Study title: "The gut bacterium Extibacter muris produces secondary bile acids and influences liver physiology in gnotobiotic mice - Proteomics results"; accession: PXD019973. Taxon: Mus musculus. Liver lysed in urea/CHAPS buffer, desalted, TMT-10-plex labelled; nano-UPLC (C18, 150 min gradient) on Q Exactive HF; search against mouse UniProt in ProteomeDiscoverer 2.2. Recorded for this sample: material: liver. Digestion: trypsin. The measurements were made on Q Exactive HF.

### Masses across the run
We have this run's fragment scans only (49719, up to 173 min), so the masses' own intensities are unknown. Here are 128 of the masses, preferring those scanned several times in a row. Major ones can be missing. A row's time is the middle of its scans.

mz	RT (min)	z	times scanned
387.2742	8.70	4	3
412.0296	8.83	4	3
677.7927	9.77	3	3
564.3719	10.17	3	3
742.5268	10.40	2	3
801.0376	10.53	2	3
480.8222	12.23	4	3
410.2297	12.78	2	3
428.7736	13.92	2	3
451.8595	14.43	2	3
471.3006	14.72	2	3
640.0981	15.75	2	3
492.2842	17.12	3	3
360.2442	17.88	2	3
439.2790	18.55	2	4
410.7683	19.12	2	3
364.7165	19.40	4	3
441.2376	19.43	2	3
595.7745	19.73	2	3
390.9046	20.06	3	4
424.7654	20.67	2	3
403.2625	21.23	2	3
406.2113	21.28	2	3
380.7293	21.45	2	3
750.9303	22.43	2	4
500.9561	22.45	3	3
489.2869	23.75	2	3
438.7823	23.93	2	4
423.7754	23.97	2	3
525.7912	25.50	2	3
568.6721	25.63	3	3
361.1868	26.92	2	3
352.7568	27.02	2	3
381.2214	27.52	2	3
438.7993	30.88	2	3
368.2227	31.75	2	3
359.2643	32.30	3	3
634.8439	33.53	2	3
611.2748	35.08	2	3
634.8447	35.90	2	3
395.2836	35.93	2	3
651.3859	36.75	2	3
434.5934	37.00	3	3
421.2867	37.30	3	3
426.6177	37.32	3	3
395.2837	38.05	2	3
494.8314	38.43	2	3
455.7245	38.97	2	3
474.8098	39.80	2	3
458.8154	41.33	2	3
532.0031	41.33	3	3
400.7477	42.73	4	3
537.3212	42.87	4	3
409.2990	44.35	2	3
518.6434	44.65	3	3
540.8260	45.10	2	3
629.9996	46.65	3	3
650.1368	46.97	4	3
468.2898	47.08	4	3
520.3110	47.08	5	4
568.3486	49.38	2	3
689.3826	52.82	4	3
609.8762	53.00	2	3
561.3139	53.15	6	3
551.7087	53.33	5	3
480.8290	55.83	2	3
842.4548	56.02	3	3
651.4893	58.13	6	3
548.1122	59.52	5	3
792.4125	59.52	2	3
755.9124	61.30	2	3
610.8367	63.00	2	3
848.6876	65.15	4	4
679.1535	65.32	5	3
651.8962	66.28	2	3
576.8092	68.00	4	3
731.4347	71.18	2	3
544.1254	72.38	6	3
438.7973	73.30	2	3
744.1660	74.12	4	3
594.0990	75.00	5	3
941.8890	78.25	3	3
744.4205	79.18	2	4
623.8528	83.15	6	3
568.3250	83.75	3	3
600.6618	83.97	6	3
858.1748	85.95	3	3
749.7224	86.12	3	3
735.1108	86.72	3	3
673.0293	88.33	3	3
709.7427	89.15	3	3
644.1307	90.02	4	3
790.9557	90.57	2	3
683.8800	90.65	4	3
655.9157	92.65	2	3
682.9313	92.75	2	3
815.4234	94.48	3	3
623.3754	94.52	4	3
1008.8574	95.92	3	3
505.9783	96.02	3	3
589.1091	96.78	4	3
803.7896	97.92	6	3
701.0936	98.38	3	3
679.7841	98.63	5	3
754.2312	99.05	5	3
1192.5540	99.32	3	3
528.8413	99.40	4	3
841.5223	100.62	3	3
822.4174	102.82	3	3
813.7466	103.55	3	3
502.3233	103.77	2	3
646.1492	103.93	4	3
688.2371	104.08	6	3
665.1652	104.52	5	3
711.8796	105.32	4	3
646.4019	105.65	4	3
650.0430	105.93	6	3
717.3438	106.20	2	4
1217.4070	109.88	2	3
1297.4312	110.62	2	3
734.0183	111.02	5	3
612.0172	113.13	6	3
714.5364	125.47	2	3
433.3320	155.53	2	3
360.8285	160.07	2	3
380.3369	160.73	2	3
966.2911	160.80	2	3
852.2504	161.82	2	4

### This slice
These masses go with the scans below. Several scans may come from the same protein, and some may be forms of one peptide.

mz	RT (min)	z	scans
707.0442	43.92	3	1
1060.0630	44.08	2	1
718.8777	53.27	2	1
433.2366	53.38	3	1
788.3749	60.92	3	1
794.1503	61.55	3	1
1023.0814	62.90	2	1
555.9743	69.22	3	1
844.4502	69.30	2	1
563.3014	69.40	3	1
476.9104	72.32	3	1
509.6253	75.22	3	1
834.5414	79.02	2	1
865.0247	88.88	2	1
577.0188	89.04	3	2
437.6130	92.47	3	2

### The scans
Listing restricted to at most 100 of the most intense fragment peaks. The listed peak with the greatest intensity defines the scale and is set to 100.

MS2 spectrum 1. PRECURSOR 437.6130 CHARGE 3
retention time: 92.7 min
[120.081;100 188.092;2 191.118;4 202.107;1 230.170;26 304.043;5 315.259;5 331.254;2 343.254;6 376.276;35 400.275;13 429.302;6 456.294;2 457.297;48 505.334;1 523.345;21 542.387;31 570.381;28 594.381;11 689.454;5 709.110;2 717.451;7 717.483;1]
Best candidate: [TMT6plex]-IGGIFAFK[TMT6plex]
Est. probability: 0.99
Runners-up: none
Protein: Sterol carrier protein 2 (Scp2, P32020)
Peak identities: {"immonium F": 120.081, "cleaved tag": 230.170, "a1": 315.259, "b1": 343.254, "y1": 376.276, "b2": 400.275, "a3": 429.302, "b3": 457.297, "y2-H2O": 505.334, "y2": 523.345, "a4": 542.387, "b4": 570.381, "y3": 594.381, "a5": 689.454, "b5": 717.451}

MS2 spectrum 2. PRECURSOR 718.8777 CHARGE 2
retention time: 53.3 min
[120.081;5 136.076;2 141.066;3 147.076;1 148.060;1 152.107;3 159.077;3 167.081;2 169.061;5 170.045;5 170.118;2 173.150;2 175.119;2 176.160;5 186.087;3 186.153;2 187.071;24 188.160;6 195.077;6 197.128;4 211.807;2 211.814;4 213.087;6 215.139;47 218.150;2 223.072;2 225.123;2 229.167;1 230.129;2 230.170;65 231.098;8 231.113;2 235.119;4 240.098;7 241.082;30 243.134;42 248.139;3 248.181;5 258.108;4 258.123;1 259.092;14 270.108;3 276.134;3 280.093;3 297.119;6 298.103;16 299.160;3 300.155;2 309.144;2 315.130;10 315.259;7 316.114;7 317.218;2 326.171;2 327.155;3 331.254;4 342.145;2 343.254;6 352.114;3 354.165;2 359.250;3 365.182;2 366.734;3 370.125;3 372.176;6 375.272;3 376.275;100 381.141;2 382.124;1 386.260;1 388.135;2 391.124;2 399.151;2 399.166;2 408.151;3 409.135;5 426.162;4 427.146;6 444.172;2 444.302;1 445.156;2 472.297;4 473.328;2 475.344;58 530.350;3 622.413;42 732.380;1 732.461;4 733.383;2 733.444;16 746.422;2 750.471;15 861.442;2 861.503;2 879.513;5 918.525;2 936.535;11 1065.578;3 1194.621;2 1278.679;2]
Best candidate: LEEEGEQFVK[TMT6plex]
Est. probability: 0.99
Runners-up: none
Protein: Sterol carrier protein 2 (Scp2, P32020)
Peak identities: {"immonium F": 120.081, "int. EG-CO": 159.077, "int. EG-H2O": 169.061, "int. EG": 187.071, "a2": 215.139, "b2-H2O": 225.123, "cleaved tag": 230.170, "int. EE-CO": 231.098, "int. EQ-H2O": 240.098, "int. EE-H2O": 241.082, "b2": 243.134, "int. QF-CO": 248.139, "int. EQ": 258.108, "int. EE": 259.092, "int. QF": 276.134, "int. GEQ-H2O": 297.119, "int. EEG-H2O": 298.103, "int. GEQ": 315.130, "int. EEG": 316.114, "b3-H2O": 354.165, "y1-NH3": 359.250, "int. EEE-H2O": 370.125, "b3": 372.176, "y1": 376.275, "int. EEE": 388.135, "int. EGEQ": 444.172, "int. EEEG": 445.156, "y2": 475.344, "y3": 622.413, "y4-H2O": 732.461, "y4-NH3": 733.444, "y4": 750.471, "y5-H2O": 861.503, "y5": 879.513, "y6-H2O": 918.525, "y6": 936.535, "y7": 1065.578, "y8": 1194.621}

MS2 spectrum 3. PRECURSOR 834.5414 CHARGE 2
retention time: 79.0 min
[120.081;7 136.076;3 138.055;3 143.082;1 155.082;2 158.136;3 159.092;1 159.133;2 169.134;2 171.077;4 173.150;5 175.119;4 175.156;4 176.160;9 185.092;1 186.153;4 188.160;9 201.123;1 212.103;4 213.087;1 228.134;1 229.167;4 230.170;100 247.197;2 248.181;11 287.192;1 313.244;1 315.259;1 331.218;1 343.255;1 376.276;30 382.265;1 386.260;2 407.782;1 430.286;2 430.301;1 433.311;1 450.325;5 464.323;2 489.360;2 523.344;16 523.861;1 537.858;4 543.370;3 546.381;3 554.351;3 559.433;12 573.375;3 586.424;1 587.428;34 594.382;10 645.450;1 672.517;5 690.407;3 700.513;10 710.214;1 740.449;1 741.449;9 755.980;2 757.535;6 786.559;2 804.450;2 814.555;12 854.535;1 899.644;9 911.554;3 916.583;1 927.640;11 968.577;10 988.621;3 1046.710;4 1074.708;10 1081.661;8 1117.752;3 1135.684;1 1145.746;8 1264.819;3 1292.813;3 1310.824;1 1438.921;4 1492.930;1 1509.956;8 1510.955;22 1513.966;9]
Against scan 1, the neutral mass is about 357.25 Da heavier. Shared peaks include scan 1's y1, y2 and y3. Moved by the same mass: scan 1's b1 to 700.513 (b2 here), b2 to 757.535 (b3 here), b3 to 814.555 (b4 here), b4 to 927.640 (b5 here), b5 to 1074.708 (b6 here).
Best candidate: [TMT6plex]-K[TMT6plex]IGGIFAFK[TMT6plex]
Est. probability: 0.99
Runners-up: none
Protein: Sterol carrier protein 2 (Scp2, P32020)
Peak identities: {"immonium F": 120.081, "int. IGG": 228.134, "cleaved tag": 230.170, "y1": 376.276, "b4(2+)": 407.782, "b5(2+)": 464.323, "y2": 523.344, "b6(2+)": 537.858, "a1": 559.433, "b7(2+)": 573.375, "b1": 587.428, "y3": 594.382, "a2": 672.517, "b2": 700.513, "y4": 741.449, "b3": 757.535, "a4": 786.559, "b4": 814.555, "y5": 854.535, "a5": 899.644, "y6": 911.554, "b5": 927.640, "y7": 968.577, "a6": 1046.710, "b6": 1074.708, "y8": 1081.661, "a7": 1117.752, "b7": 1145.746, "a8": 1264.819, "b8": 1292.813}

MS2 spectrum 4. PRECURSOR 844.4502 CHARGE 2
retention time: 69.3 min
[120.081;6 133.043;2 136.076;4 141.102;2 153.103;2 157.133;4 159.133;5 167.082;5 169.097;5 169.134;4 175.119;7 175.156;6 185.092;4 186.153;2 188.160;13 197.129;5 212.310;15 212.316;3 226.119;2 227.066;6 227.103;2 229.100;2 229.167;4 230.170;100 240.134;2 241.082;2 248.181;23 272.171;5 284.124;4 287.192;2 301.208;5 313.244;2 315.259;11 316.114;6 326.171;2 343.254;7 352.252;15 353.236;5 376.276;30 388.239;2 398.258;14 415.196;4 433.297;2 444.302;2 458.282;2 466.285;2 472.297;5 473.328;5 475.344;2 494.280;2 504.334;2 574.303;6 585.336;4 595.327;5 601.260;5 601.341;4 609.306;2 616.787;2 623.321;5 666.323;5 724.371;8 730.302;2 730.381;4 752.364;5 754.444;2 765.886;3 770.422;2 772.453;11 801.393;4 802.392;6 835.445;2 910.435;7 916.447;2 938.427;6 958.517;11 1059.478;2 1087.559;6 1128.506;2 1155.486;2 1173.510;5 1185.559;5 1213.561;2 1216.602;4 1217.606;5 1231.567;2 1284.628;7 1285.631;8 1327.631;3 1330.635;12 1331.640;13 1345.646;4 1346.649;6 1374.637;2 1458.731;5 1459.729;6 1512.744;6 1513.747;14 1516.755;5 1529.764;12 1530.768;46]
Best candidate: [TMT6plex]-LEEEGEQFVK[TMT6plex] plus a sodium ion in place of a proton (+21.982 Da), site not determined
Est. probability: 0.90
Runners-up: none
Protein: Sterol carrier protein 2 (Scp2, P32020)
Peak identities: {"immonium F": 120.081, "cleaved tag": 230.170, "a1": 315.259, "b1": 343.254, "y1": 376.276, "a2": 444.302, "b2": 472.297, "y2": 475.344, "b3": 601.341, "b4": 730.381, "prec-H2O(2+)": 835.445, "a6": 910.435, "b6": 938.427, "y6": 958.517, "y7": 1087.559, "a8": 1185.559, "b8": 1213.561, "y8": 1216.602, "y8 M+1": 1217.606, "y9-H2O": 1327.631, "y9": 1345.646}

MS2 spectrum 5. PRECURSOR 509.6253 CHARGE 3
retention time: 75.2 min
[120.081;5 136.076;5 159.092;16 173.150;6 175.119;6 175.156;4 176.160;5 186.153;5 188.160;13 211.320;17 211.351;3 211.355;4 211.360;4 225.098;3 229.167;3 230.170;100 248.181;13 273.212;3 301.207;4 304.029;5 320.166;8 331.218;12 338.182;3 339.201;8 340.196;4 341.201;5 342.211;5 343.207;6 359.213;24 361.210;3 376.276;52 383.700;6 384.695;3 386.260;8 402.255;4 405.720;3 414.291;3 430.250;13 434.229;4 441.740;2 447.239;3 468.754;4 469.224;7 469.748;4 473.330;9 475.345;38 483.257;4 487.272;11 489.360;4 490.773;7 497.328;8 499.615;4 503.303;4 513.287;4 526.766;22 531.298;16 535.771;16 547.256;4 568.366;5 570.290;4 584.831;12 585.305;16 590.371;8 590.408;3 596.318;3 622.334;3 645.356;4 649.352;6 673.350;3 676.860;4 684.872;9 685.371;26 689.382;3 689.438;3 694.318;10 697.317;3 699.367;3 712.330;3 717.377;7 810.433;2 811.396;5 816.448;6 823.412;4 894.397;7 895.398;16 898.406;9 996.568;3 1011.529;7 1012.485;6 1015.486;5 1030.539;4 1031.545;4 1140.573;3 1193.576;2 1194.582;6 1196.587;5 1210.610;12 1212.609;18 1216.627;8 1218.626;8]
Best candidate: [TMT6plex]-EATWVVDVK[TMT6plex] with a sodium ion in place of a proton (+21.982 Da) (unlocalised)
Est. probability: 0.90
Runners-up: none
Protein: Sterol carrier protein 2 (Scp2, P32020)
Peak identities: {"immonium W": 159.092, "cleaved tag": 230.170, "a1": 331.218, "b1": 359.213, "y1": 376.276, "a2": 402.255, "b2": 430.250, "y2": 475.345, "a3": 503.303, "b3-H2O": 513.287, "b3": 531.298, "y8(2+)": 584.831, "a4": 689.382, "b4-H2O": 699.367, "b4": 717.377, "b5": 816.448, "y6": 996.568}

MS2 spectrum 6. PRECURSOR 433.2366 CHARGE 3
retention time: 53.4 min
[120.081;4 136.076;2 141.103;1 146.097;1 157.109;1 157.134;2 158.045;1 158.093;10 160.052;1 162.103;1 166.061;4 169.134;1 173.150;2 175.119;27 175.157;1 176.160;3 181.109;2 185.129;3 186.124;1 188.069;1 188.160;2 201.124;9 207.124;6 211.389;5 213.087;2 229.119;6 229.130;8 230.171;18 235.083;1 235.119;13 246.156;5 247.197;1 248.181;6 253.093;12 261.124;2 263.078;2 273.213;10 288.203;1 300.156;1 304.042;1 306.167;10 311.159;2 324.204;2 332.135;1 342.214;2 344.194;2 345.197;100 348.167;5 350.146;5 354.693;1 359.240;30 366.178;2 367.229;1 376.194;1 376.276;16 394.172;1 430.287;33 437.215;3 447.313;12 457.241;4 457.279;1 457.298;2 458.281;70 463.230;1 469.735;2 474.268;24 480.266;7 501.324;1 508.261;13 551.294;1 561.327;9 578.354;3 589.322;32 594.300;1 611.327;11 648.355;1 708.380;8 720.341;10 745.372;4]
Best candidate: [TMT6plex]-DLMPHDLAR with an M+1 precursor
Est. probability: 0.90
Runners-up: [TMT6plex]-DYPDMAK[TMT6plex], probability 0.05
More than one sequence is compatible with the scan.
Protein: Trifunctional enzyme subunit beta, mitochondrial (Hadhb, Q99JY0)
Peak identities (best match): {"y1-H2O": 157.109, "int. LA-CO": 157.134, "y1-NH3": 158.093, "y1": 175.119, "int. LA": 185.129, "int. DL-CO": 201.124, "int. PH-CO": 207.124, "int. DL": 229.119, "y2-NH3": 229.130, "cleaved tag": 230.171, "int. PH": 235.119, "y2": 246.156, "int. HD": 253.093, "int. DLA": 300.156, "y5(2+)": 306.167, "y3-NH3": 342.214, "b1": 345.197, "int. PHD": 350.146, "y6(2+)": 354.693, "y3": 359.240, "int. HDL": 366.178, "a2": 430.287, "int. HDLA": 437.215, "y4-NH3": 457.241, "b2": 458.281, "int. PHDL": 463.230, "b6(2+)": 469.735, "y4": 474.268, "a3": 561.327, "b3": 589.322, "y5-NH3": 594.300, "y5": 611.327, "y6": 708.380}

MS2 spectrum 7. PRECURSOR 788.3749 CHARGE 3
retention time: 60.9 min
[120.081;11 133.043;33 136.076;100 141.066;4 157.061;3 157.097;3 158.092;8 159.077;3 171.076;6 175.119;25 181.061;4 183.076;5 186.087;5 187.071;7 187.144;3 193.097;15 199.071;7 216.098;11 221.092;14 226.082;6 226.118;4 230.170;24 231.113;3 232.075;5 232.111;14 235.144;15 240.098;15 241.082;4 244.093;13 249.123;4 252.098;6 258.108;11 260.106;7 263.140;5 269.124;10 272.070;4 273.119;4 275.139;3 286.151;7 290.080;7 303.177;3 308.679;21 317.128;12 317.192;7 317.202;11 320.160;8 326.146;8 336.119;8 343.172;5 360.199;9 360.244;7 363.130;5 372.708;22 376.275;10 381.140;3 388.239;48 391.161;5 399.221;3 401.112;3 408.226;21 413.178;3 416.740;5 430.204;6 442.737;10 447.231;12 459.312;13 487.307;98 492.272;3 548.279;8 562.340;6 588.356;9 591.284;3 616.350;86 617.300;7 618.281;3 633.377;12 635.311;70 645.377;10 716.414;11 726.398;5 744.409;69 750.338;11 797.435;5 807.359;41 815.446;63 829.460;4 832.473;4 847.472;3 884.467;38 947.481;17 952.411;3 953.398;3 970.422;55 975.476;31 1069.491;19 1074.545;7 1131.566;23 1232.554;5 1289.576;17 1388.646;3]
Best candidate: [TMT6plex]-SAVEQAC[Carbamidomethyl]VGYVYGDSTSGQR
Est. probability: 0.99
Runners-up: none
Protein: Sterol carrier protein 2 (Scp2, P32020)
Peak identities: {"immonium C(cam)": 133.043, "immonium Y": 136.076, "int. VG": 157.097, "y1-NH3": 158.092, "y1": 175.119, "int. GQ": 186.087, "int. GY-CO": 193.097, "int. GY": 221.092, "cleaved tag": 230.170, "int. AC[Carbamidomethyl]": 232.075, "int. C[Carbamidomethyl]V-CO": 232.111, "int. YV-CO": 235.144, "int. EQ-H2O": 240.098, "int. EQ": 258.108, "int. C[Carbamidomethyl]V": 260.106, "int. YV": 263.140, "int. SGQ": 273.119, "y2-NH3": 286.151, "y2": 303.177, "int. C[Carbamidomethyl]VG": 317.128, "b1": 317.202, "int. VGY": 320.160, "int. YGD": 336.119, "y3-NH3": 343.172, "y3": 360.199, "a2": 360.244, "b2": 388.239, "y4-NH3": 430.204, "y4": 447.231, "a3": 459.312, "b3": 487.307, "y5": 548.279, "a4": 588.356, "b4": 616.350, "y6-H2O": 617.300, "y6-NH3": 618.281, "y6": 635.311, "a5": 716.414, "b5-H2O": 726.398, "b5": 744.409, "y7": 750.338, "b6-H2O": 797.435, "y8": 807.359, "b6": 815.446, "a7": 947.481, "y9-H2O": 952.411, "y9-NH3": 953.398, "y9": 970.422, "b7": 975.476, "y10": 1069.491, "b8": 1074.545, "b9": 1131.566, "y11": 1232.554, "y12": 1289.576, "y13": 1388.646}

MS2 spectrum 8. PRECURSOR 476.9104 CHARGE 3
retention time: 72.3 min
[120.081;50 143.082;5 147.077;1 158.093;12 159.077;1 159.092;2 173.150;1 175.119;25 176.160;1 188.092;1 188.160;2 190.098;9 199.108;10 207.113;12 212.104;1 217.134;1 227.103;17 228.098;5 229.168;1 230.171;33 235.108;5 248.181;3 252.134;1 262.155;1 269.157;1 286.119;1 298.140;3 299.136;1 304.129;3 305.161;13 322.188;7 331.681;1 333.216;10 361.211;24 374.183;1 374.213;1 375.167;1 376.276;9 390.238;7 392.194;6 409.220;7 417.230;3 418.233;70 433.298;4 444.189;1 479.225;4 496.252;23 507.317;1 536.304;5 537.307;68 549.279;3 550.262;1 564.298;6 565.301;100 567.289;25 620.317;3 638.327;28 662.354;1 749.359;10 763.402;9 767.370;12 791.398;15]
Best candidate: [TMT6plex]-MGFPEAASSFR
Est. probability: 0.99
Runners-up: none
Protein: Sterol carrier protein 2 (Scp2, P32020)
Peak identities: {"immonium F": 120.081, "int. AA": 143.082, "y1-NH3": 158.093, "int. AS": 159.077, "y1": 175.119, "int. PE-CO": 199.108, "int. SF-CO": 207.113, "int. PE": 227.103, "cleaved tag": 230.171, "int. SF": 235.108, "int. PEA": 298.140, "y2-NH3": 305.161, "y2": 322.188, "a1": 333.216, "b1": 361.211, "a2": 390.238, "y3-NH3": 392.194, "y3": 409.220, "b2": 418.233, "y4-NH3": 479.225, "y4": 496.252, "a3": 537.307, "y5-H2O": 549.279, "y5-NH3": 550.262, "b3": 565.301, "y5": 567.289, "y6-H2O": 620.317, "y6": 638.327, "b4": 662.354, "y7-H2O": 749.359, "a5": 763.402, "y7": 767.370, "b5": 791.398}

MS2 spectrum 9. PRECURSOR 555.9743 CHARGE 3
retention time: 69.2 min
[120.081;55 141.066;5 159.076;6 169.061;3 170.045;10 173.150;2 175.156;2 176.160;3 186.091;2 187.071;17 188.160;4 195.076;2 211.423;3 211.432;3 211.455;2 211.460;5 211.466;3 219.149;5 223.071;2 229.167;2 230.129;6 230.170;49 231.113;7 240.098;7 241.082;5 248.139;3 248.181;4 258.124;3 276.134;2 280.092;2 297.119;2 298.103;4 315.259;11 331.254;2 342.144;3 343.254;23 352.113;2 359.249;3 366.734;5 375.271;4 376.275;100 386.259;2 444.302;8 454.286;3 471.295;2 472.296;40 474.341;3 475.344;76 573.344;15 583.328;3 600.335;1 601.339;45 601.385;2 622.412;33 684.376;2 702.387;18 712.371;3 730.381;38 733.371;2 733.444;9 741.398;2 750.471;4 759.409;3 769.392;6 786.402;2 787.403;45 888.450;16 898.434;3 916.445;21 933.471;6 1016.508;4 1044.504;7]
Against scan 2, the neutral mass is about 229.16 Da heavier. Recurring here: that scan's y1, y2, y3 and y4. Shifted by that mass: scan 2's b2 to 472.296, b3 to 601.339.
Best candidate: [TMT6plex]-LEEEGEQFVK[TMT6plex]
Est. probability: 0.99
Runners-up: none
Protein: Sterol carrier protein 2 (Scp2, P32020)
Peak identities: {"immonium F": 120.081, "int. EG-CO": 159.076, "int. EG-H2O": 169.061, "int. EG": 187.071, "cleaved tag": 230.170, "int. QF-CO": 248.139, "int. QF": 276.134, "a1": 315.259, "b1": 343.254, "y1-NH3": 359.249, "y1": 376.275, "a2": 444.302, "b2-H2O": 454.286, "b2": 472.296, "y2": 475.344, "a3": 573.344, "b3-H2O": 583.328, "b3": 601.339, "y3": 622.412, "a4": 702.387, "b4-H2O": 712.371, "b4": 730.381, "y4-NH3": 733.444, "y4": 750.471, "a5": 759.409, "b5-H2O": 769.392, "b5": 787.403, "a6": 888.450, "b6-H2O": 898.434, "b6": 916.445, "a7": 1016.508, "b7": 1044.504}

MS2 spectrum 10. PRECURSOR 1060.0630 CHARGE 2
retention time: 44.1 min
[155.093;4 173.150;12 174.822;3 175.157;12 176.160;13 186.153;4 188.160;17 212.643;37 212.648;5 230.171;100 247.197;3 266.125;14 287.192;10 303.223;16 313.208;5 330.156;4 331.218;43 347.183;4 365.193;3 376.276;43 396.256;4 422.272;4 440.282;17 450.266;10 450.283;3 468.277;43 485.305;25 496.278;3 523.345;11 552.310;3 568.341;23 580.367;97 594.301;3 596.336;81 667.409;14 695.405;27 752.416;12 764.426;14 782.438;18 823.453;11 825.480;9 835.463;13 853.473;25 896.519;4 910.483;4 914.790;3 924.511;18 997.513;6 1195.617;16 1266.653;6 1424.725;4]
Best candidate: [TMT6plex]-THQVSAAPTSSAGDGFK[TMT6plex]
Est. probability: 0.99
Runners-up: none
Protein: Sterol carrier protein 2 (Scp2, P32020)
Peak identities: {"cleaved tag": 230.171, "int. HQ": 266.125, "a1": 303.223, "b1": 331.218, "int. HQV": 365.193, "y1": 376.276, "a2": 440.282, "b2-H2O": 450.266, "b2": 468.277, "y2": 523.345, "a3": 568.341, "y3": 580.367, "b3": 596.336, "a4": 667.409, "b4": 695.405, "y5": 752.416, "b5-H2O": 764.426, "b5": 782.438, "y6": 823.453, "a6": 825.480, "b6-H2O": 835.463, "b6": 853.473, "a7": 896.519, "y7": 910.483, "b7": 924.511, "y8": 997.513, "y10": 1195.617, "y11": 1266.653, "b13": 1424.725}

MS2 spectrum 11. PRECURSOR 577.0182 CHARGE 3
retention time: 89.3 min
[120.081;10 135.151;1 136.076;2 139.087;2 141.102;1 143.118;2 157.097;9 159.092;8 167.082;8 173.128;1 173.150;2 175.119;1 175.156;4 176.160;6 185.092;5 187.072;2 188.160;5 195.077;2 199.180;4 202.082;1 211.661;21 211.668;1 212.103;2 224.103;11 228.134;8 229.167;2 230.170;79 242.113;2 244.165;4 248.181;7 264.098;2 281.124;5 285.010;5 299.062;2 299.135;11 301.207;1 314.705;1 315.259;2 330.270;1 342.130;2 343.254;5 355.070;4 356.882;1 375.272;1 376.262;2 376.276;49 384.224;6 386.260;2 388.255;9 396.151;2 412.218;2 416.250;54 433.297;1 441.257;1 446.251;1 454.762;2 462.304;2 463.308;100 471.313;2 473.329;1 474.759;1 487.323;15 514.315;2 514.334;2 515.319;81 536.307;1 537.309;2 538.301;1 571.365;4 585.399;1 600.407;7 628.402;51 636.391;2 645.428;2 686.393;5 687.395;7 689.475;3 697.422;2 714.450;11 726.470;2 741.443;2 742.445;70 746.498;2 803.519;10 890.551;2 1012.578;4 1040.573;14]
Best candidate: [TMT6plex]-WVINPSGGLISK[TMT6plex]
Est. probability: 0.99
Runners-up: none
Protein: Sterol carrier protein 2 (Scp2, P32020)
Peak identities: {"int. PS-CO": 157.097, "immonium W": 159.092, "int. PS-H2O": 167.082, "int. PS": 185.092, "int. SGG": 202.082, "int. NP": 212.103, "int. PSG-H2O": 224.103, "int. IN": 228.134, "cleaved tag": 230.170, "int. PSG": 242.113, "int. NPS-H2O": 281.124, "int. NPS": 299.135, "y1": 376.276, "a1": 388.255, "int. INPS": 412.218, "b1": 416.250, "y2": 463.308, "a2": 487.323, "b2": 515.319, "a3": 600.407, "b3": 628.402, "y4": 689.475, "a4": 714.450, "b4": 742.445, "y5": 746.498, "y6": 803.519, "y7": 890.551, "a8": 1012.578, "b8": 1040.573}

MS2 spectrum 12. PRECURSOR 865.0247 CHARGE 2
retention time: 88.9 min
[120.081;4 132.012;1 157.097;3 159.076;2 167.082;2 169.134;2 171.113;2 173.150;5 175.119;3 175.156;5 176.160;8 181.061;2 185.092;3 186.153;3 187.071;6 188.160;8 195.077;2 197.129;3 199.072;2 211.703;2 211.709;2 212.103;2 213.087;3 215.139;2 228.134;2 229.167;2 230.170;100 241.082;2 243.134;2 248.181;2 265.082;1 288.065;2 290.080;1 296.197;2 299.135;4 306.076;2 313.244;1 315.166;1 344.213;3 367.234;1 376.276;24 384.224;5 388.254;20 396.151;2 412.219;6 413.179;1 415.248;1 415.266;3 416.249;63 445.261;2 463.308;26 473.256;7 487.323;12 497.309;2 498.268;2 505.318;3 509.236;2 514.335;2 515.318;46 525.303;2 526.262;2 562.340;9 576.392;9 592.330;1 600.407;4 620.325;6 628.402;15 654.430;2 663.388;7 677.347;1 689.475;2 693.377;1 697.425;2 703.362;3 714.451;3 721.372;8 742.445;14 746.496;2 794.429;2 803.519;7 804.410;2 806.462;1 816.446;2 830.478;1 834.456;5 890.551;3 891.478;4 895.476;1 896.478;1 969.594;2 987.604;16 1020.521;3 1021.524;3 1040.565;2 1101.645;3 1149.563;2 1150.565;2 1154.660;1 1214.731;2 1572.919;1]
Same neutral mass as scan 11, at another charge and at about the same time. Recurring here: scan 11's b4, b8, y1, y2, y4, y5, y6 and y7.
Best candidate: [TMT6plex]-WVINPSGGLISK[TMT6plex]
Est. probability: 0.99
Runners-up: none
Protein: Sterol carrier protein 2 (Scp2, P32020)
Peak identities: {"int. PS-CO": 157.097, "int. PS-H2O": 167.082, "int. GL": 171.113, "int. PS": 185.092, "int. NP": 212.103, "int. IN": 228.134, "cleaved tag": 230.170, "int. NPS": 299.135, "int. SGGL": 315.166, "y1": 376.276, "a1": 388.254, "int. INPS": 412.219, "b1": 416.249, "y2": 463.308, "a2": 487.323, "b2-H2O": 497.309, "b2": 515.318, "int. PSGGLI": 525.303, "y3": 576.392, "a3": 600.407, "b3": 628.402, "y4": 689.475, "a4": 714.451, "b4": 742.445, "y5": 746.496, "y6": 803.519, "y7": 890.551, "y8-H2O": 969.594, "y8": 987.604, "b8": 1040.565, "y9": 1101.645, "y10": 1214.731}

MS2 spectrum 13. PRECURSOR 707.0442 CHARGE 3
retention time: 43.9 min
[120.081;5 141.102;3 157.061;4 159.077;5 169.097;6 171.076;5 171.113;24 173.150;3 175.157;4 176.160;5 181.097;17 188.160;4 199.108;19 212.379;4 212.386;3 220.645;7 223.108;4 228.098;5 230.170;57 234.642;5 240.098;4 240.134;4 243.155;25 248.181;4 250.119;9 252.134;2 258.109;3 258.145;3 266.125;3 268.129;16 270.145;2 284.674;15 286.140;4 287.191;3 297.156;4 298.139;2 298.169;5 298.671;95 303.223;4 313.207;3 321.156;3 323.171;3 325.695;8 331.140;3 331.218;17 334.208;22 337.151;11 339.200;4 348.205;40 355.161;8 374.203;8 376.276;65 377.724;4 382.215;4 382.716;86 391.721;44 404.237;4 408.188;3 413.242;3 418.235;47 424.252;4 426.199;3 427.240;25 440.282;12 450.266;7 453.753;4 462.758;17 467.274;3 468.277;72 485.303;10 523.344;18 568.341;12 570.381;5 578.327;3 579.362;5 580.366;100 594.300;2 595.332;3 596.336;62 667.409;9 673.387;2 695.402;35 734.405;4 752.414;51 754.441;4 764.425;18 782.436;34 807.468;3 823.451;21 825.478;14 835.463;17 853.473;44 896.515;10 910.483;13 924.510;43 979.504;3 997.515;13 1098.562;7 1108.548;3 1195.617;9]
The same neutral mass as scan 10, in a different charge state and at about the same time. Recurring here: scan 10's y1, y2, y3, y5, y6, y7, y8 and y10.
Best candidate: [TMT6plex]-THQVSAAPTSSAGDGFK[TMT6plex]
Est. probability: 0.99
Runners-up: none
Protein: Sterol carrier protein 2 (Scp2, P32020)
Peak identities: {"immonium F": 120.081, "int. AP-CO": 141.102, "int. SA": 159.077, "int. AP": 169.097, "int. PT-CO": 171.113, "int. PT-H2O": 181.097, "int. PT": 199.108, "cleaved tag": 230.170, "b2(2+)": 234.642, "int. AAP": 240.134, "int. APT-H2O": 252.134, "int. VSA": 258.145, "int. HQ": 266.125, "int. PTS-H2O": 268.129, "int. APT": 270.145, "int. PTS": 286.140, "b3(2+)": 298.671, "a1": 303.223, "b1": 331.218, "b4-H2O(2+)": 339.200, "b4(2+)": 348.205, "y1": 376.276, "b5-H2O(2+)": 382.716, "b5(2+)": 391.721, "b6-H2O(2+)": 418.235, "b6(2+)": 427.240, "a2": 440.282, "b2-H2O": 450.266, "b7-H2O(2+)": 453.753, "b7(2+)": 462.758, "b2": 468.277, "y2": 523.344, "a3": 568.341, "b3-H2O": 578.327, "y3": 580.366, "b3": 596.336, "a4": 667.409, "b4": 695.402, "y5-H2O": 734.405, "y5": 752.414, "a5": 754.441, "b5-H2O": 764.425, "b5": 782.436, "y6": 823.451, "a6": 825.478, "b6-H2O": 835.463, "b6": 853.473, "a7": 896.515, "y7": 910.483, "b7": 924.510, "y8-H2O": 979.504, "y8": 997.515, "y9": 1098.562, "y10": 1195.617}

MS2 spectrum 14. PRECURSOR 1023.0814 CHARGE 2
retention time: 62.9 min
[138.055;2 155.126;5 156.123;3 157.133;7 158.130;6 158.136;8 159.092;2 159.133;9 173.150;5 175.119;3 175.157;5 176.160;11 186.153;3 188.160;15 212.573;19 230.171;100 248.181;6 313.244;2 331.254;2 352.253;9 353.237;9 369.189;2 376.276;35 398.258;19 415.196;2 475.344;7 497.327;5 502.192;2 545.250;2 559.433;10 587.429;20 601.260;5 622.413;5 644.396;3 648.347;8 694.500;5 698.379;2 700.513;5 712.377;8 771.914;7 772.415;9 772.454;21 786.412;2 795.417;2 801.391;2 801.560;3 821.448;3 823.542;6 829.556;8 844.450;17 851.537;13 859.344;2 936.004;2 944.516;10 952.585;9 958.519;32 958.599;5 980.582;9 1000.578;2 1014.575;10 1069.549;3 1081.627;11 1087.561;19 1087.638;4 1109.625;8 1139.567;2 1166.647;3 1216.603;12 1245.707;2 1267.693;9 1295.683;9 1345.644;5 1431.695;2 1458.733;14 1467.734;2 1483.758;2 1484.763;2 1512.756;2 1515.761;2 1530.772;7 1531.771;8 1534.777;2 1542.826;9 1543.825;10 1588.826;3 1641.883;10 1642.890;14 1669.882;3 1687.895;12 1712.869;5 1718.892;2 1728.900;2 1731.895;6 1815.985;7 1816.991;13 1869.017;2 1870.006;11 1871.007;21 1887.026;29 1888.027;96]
Compared with scan 4, the neutral mass is about 357.26 Da heavier. Recurring here: that scan's y1, y2, y6, y7, y8 and y9. Shifted by that mass: that scan's b1 to 700.513 (b2 here), b2 to 829.556 (b3 here), b3 to 958.599 (b4 here), b4 to 1087.638 (b5 here), b6 to 1295.683 (b7 here).
Best candidate: [TMT6plex]-K[TMT6plex]LEEEGEQFVK[TMT6plex] with a sodium ion in place of a proton (+21.982 Da) (unlocalised)
Est. probability: 0.90
Runners-up: none
Protein: Sterol carrier protein 2 (Scp2, P32020)
Peak identities: {"cleaved tag": 230.171, "y1": 376.276, "y2": 475.344, "a1": 559.433, "b1": 587.429, "y3": 622.413, "b7(2+)": 648.347, "b2": 700.513, "b8(2+)": 712.377, "a3": 801.560, "b3": 829.556, "y6": 958.519, "b4": 958.599, "prec-NH3(2+)": 1014.575, "y7-H2O": 1069.549, "y7": 1087.561, "b5": 1087.638, "y8": 1216.603, "a7": 1267.693, "b7": 1295.683, "y9": 1345.644, "y10": 1458.733, "a10": 1641.883, "a10 M+1": 1642.890, "b10": 1669.882}

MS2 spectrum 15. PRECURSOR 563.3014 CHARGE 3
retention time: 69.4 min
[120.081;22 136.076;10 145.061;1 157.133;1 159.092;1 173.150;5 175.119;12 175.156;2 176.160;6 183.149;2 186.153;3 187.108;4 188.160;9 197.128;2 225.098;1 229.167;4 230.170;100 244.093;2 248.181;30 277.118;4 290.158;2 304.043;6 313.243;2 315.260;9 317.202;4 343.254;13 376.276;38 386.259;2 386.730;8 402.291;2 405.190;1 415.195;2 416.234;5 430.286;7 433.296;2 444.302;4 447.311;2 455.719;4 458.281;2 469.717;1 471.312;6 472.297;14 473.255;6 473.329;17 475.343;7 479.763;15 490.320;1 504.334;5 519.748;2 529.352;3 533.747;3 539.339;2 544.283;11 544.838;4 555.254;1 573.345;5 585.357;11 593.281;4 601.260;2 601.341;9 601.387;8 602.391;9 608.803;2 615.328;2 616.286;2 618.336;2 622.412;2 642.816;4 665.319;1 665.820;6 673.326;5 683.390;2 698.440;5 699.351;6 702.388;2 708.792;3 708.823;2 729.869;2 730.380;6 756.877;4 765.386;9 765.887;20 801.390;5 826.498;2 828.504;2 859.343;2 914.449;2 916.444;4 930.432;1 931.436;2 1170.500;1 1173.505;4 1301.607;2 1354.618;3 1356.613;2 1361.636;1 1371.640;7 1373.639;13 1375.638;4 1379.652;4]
Same neutral mass and time as scan 4, whose b2, b3, b4 and y2 recur. So it is probably the same peptide, though this scan can't settle it alone.
Best candidate: unidentified

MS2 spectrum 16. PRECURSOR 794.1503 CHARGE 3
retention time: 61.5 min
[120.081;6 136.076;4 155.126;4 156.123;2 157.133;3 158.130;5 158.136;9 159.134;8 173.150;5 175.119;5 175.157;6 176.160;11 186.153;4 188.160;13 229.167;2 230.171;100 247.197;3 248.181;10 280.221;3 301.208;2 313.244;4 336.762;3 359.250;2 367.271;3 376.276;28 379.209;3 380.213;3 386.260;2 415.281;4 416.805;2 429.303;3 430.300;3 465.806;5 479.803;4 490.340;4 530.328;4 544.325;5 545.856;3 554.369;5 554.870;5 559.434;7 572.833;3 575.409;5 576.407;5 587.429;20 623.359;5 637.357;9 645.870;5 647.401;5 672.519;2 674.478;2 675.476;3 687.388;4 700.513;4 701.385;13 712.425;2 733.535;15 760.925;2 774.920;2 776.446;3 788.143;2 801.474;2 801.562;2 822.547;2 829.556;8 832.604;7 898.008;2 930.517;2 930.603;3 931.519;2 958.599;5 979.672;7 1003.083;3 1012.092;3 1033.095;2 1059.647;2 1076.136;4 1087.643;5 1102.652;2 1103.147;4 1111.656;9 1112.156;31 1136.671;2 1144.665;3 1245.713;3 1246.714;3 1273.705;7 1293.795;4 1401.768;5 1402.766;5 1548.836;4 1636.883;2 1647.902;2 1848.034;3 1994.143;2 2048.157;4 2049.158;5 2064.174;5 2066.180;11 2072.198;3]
Relative to scan 14, this peptide measures about 335.28 Da heavier. Shared peaks include that scan's b1, b2, b3, b4, b5 and y1. Moved by the same mass: that scan's y6 to 1293.795 (y7 here).
Best candidate: [TMT6plex]-K[TMT6plex]LEEEGEQFVK[TMT6plex]K[TMT6plex]
Est. probability: 0.99
Runners-up: none
Protein: Sterol carrier protein 2 (Scp2, P32020)
Peak identities: {"immonium F": 120.081, "cleaved tag": 230.171, "y1-NH3": 359.250, "y2(2+)": 367.271, "y1": 376.276, "b3(2+)": 415.281, "y3(2+)": 416.805, "b4(2+)": 479.803, "y4(2+)": 490.340, "b5(2+)": 544.325, "y5-NH3(2+)": 545.856, "y5(2+)": 554.369, "y5(2+) M+1": 554.870, "a1": 559.434, "b6(2+)": 572.833, "b1": 587.429, "b7(2+)": 637.357, "y7(2+)": 647.401, "a2": 672.519, "b2": 700.513, "b8(2+)": 701.385, "y2": 733.535, "b9(2+)": 774.920, "y9(2+)": 776.446, "prec-H2O(3+)": 788.143, "a3": 801.562, "b3": 829.556, "y3": 832.604, "a4": 930.603, "b4": 958.599, "y4": 979.672, "b11(2+)": 1003.083, "a5": 1059.647, "b5": 1087.643, "b6": 1144.665, "a7": 1245.713, "a7 M+1": 1246.714, "b7": 1273.705, "y7": 1293.795, "b8": 1401.768, "b8 M+1": 1402.766, "b9": 1548.836, "b10": 1647.902}

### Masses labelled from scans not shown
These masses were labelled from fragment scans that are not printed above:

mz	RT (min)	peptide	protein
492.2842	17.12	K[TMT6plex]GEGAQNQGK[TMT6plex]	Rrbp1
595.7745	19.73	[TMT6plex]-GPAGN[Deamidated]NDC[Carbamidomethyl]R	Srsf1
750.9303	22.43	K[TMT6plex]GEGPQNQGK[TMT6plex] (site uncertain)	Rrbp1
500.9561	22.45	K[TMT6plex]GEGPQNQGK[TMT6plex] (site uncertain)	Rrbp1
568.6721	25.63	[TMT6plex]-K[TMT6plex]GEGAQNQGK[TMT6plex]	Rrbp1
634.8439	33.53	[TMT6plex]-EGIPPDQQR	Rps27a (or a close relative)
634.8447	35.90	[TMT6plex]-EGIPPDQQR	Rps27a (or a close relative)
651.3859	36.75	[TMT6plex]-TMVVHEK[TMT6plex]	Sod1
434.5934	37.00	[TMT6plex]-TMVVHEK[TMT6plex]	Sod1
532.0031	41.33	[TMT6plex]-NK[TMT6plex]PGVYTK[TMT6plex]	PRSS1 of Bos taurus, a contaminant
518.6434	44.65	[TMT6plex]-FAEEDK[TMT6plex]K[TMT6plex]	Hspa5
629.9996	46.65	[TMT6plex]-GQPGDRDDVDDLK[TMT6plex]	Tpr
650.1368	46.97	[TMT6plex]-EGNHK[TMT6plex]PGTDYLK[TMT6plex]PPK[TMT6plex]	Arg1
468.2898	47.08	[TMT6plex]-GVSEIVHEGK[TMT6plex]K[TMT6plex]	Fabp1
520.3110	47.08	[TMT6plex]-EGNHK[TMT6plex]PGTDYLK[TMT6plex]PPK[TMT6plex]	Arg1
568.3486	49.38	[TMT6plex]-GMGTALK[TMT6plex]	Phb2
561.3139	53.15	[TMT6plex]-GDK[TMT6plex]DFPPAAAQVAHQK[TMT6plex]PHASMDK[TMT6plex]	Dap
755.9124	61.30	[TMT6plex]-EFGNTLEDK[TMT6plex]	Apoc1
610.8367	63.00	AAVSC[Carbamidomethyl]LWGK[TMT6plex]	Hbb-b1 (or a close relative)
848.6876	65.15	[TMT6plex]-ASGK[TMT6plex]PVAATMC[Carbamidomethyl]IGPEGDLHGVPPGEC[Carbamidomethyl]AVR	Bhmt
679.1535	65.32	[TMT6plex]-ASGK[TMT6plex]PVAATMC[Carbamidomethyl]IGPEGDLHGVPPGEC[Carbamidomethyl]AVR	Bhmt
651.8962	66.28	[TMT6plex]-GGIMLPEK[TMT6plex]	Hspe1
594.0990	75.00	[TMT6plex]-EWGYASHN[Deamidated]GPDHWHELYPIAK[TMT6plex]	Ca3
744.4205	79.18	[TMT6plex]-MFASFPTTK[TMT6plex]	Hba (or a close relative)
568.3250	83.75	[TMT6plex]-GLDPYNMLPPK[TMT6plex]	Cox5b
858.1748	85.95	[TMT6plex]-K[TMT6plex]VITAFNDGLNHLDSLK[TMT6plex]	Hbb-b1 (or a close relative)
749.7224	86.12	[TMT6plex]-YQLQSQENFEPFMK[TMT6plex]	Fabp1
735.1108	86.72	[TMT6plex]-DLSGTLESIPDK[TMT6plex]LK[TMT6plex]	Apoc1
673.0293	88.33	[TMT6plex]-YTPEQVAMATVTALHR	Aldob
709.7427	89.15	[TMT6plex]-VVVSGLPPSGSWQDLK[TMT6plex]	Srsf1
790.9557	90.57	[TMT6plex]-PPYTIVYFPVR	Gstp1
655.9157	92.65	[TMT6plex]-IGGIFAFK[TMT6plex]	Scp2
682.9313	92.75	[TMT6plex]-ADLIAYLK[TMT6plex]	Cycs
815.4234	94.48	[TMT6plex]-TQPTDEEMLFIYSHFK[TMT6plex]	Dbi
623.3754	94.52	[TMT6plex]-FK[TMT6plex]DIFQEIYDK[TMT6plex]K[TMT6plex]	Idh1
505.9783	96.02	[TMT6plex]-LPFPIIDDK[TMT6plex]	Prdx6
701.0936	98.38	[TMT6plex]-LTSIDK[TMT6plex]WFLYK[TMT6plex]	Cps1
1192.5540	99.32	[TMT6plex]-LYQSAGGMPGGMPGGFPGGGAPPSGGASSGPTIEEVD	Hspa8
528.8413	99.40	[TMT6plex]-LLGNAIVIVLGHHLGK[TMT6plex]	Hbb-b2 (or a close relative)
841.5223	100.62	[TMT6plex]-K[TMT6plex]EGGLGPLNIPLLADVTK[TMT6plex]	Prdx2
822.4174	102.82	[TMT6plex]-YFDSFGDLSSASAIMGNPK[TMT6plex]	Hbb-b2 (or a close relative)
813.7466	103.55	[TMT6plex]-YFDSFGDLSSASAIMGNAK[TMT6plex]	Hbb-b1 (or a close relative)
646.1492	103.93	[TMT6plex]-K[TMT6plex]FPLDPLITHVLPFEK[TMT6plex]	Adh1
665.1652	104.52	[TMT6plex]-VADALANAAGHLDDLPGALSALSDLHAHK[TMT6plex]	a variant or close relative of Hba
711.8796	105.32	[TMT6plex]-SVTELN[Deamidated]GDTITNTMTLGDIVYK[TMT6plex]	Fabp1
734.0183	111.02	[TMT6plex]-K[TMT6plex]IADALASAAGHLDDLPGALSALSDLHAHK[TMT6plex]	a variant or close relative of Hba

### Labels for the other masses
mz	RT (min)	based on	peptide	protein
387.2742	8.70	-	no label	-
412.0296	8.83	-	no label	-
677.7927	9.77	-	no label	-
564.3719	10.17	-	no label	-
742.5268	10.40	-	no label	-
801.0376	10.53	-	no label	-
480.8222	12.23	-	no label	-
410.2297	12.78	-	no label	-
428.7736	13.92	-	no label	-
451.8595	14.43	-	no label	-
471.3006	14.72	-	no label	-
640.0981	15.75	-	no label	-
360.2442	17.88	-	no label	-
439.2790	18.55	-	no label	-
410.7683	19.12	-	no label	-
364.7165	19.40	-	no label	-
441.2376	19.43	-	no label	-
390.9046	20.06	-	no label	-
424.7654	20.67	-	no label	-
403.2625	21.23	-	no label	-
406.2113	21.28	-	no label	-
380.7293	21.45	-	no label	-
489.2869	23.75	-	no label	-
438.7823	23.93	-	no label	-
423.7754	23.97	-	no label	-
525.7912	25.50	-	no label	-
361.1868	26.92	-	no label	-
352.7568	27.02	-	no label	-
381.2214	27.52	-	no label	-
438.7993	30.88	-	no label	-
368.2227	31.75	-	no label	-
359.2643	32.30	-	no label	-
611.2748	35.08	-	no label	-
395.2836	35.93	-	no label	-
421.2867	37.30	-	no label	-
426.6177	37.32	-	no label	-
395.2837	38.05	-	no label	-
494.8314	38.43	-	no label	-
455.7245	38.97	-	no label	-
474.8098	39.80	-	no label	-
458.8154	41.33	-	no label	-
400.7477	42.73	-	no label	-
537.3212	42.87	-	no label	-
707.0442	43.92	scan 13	[TMT6plex]-THQVSAAPTSSAGDGFK[TMT6plex]	Scp2
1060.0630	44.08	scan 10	[TMT6plex]-THQVSAAPTSSAGDGFK[TMT6plex]	Scp2
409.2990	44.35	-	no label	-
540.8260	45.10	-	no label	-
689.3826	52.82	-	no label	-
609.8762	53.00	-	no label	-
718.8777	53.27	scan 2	LEEEGEQFVK[TMT6plex]	Scp2
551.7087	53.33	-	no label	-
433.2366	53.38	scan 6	[TMT6plex]-DLMPHDLAR with an M+1 precursor	Hadhb
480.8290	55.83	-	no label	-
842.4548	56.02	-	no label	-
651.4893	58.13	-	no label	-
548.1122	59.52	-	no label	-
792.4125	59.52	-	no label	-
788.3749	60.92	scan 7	[TMT6plex]-SAVEQAC[Carbamidomethyl]VGYVYGDSTSGQR	Scp2
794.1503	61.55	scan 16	[TMT6plex]-K[TMT6plex]LEEEGEQFVK[TMT6plex]K[TMT6plex]	Scp2
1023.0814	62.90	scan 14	[TMT6plex]-K[TMT6plex]LEEEGEQFVK[TMT6plex] + a sodium ion in place of a proton (+21.982 Da) (site open)	Scp2
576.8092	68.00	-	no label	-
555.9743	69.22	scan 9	[TMT6plex]-LEEEGEQFVK[TMT6plex]	Scp2
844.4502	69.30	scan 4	[TMT6plex]-LEEEGEQFVK[TMT6plex] + a sodium ion in place of a proton (+21.982 Da) (site open)	Scp2
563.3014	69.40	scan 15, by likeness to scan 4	[TMT6plex]-LEEEGEQFVK[TMT6plex] and a sodium ion in place of a proton (+21.982 Da), position not fixed by the fragments	Scp2
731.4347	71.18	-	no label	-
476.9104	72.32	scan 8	[TMT6plex]-MGFPEAASSFR	Scp2
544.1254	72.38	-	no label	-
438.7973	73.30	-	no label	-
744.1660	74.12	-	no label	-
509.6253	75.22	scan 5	[TMT6plex]-EATWVVDVK[TMT6plex] with a sodium ion in place of a proton (+21.982 Da) (unlocalised)	Scp2
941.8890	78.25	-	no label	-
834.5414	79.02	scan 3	[TMT6plex]-K[TMT6plex]IGGIFAFK[TMT6plex]	Scp2
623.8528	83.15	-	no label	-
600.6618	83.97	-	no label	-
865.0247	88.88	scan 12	[TMT6plex]-WVINPSGGLISK[TMT6plex]	Scp2
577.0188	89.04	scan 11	[TMT6plex]-WVINPSGGLISK[TMT6plex]	Scp2
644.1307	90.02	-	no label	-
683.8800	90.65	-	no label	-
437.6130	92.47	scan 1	[TMT6plex]-IGGIFAFK[TMT6plex]	Scp2
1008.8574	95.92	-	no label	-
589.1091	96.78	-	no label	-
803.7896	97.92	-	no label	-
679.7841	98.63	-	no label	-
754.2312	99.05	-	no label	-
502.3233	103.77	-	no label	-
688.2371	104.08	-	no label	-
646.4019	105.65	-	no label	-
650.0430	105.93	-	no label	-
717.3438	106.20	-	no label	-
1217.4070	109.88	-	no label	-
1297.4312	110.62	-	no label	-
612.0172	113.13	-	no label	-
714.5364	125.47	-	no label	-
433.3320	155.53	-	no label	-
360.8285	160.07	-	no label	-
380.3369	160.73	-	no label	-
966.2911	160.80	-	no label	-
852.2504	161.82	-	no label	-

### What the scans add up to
- Scans 1, 2, 3, 4, 5, 7, 8, 9, 10, 11, 12, 13, 14 and 16: 10 peptides of Sterol carrier protein 2 (Scp2, P32020). These scans cover residues 55-74, 342-353, 405-432, 443-462 and 471-479 of its 547 residues.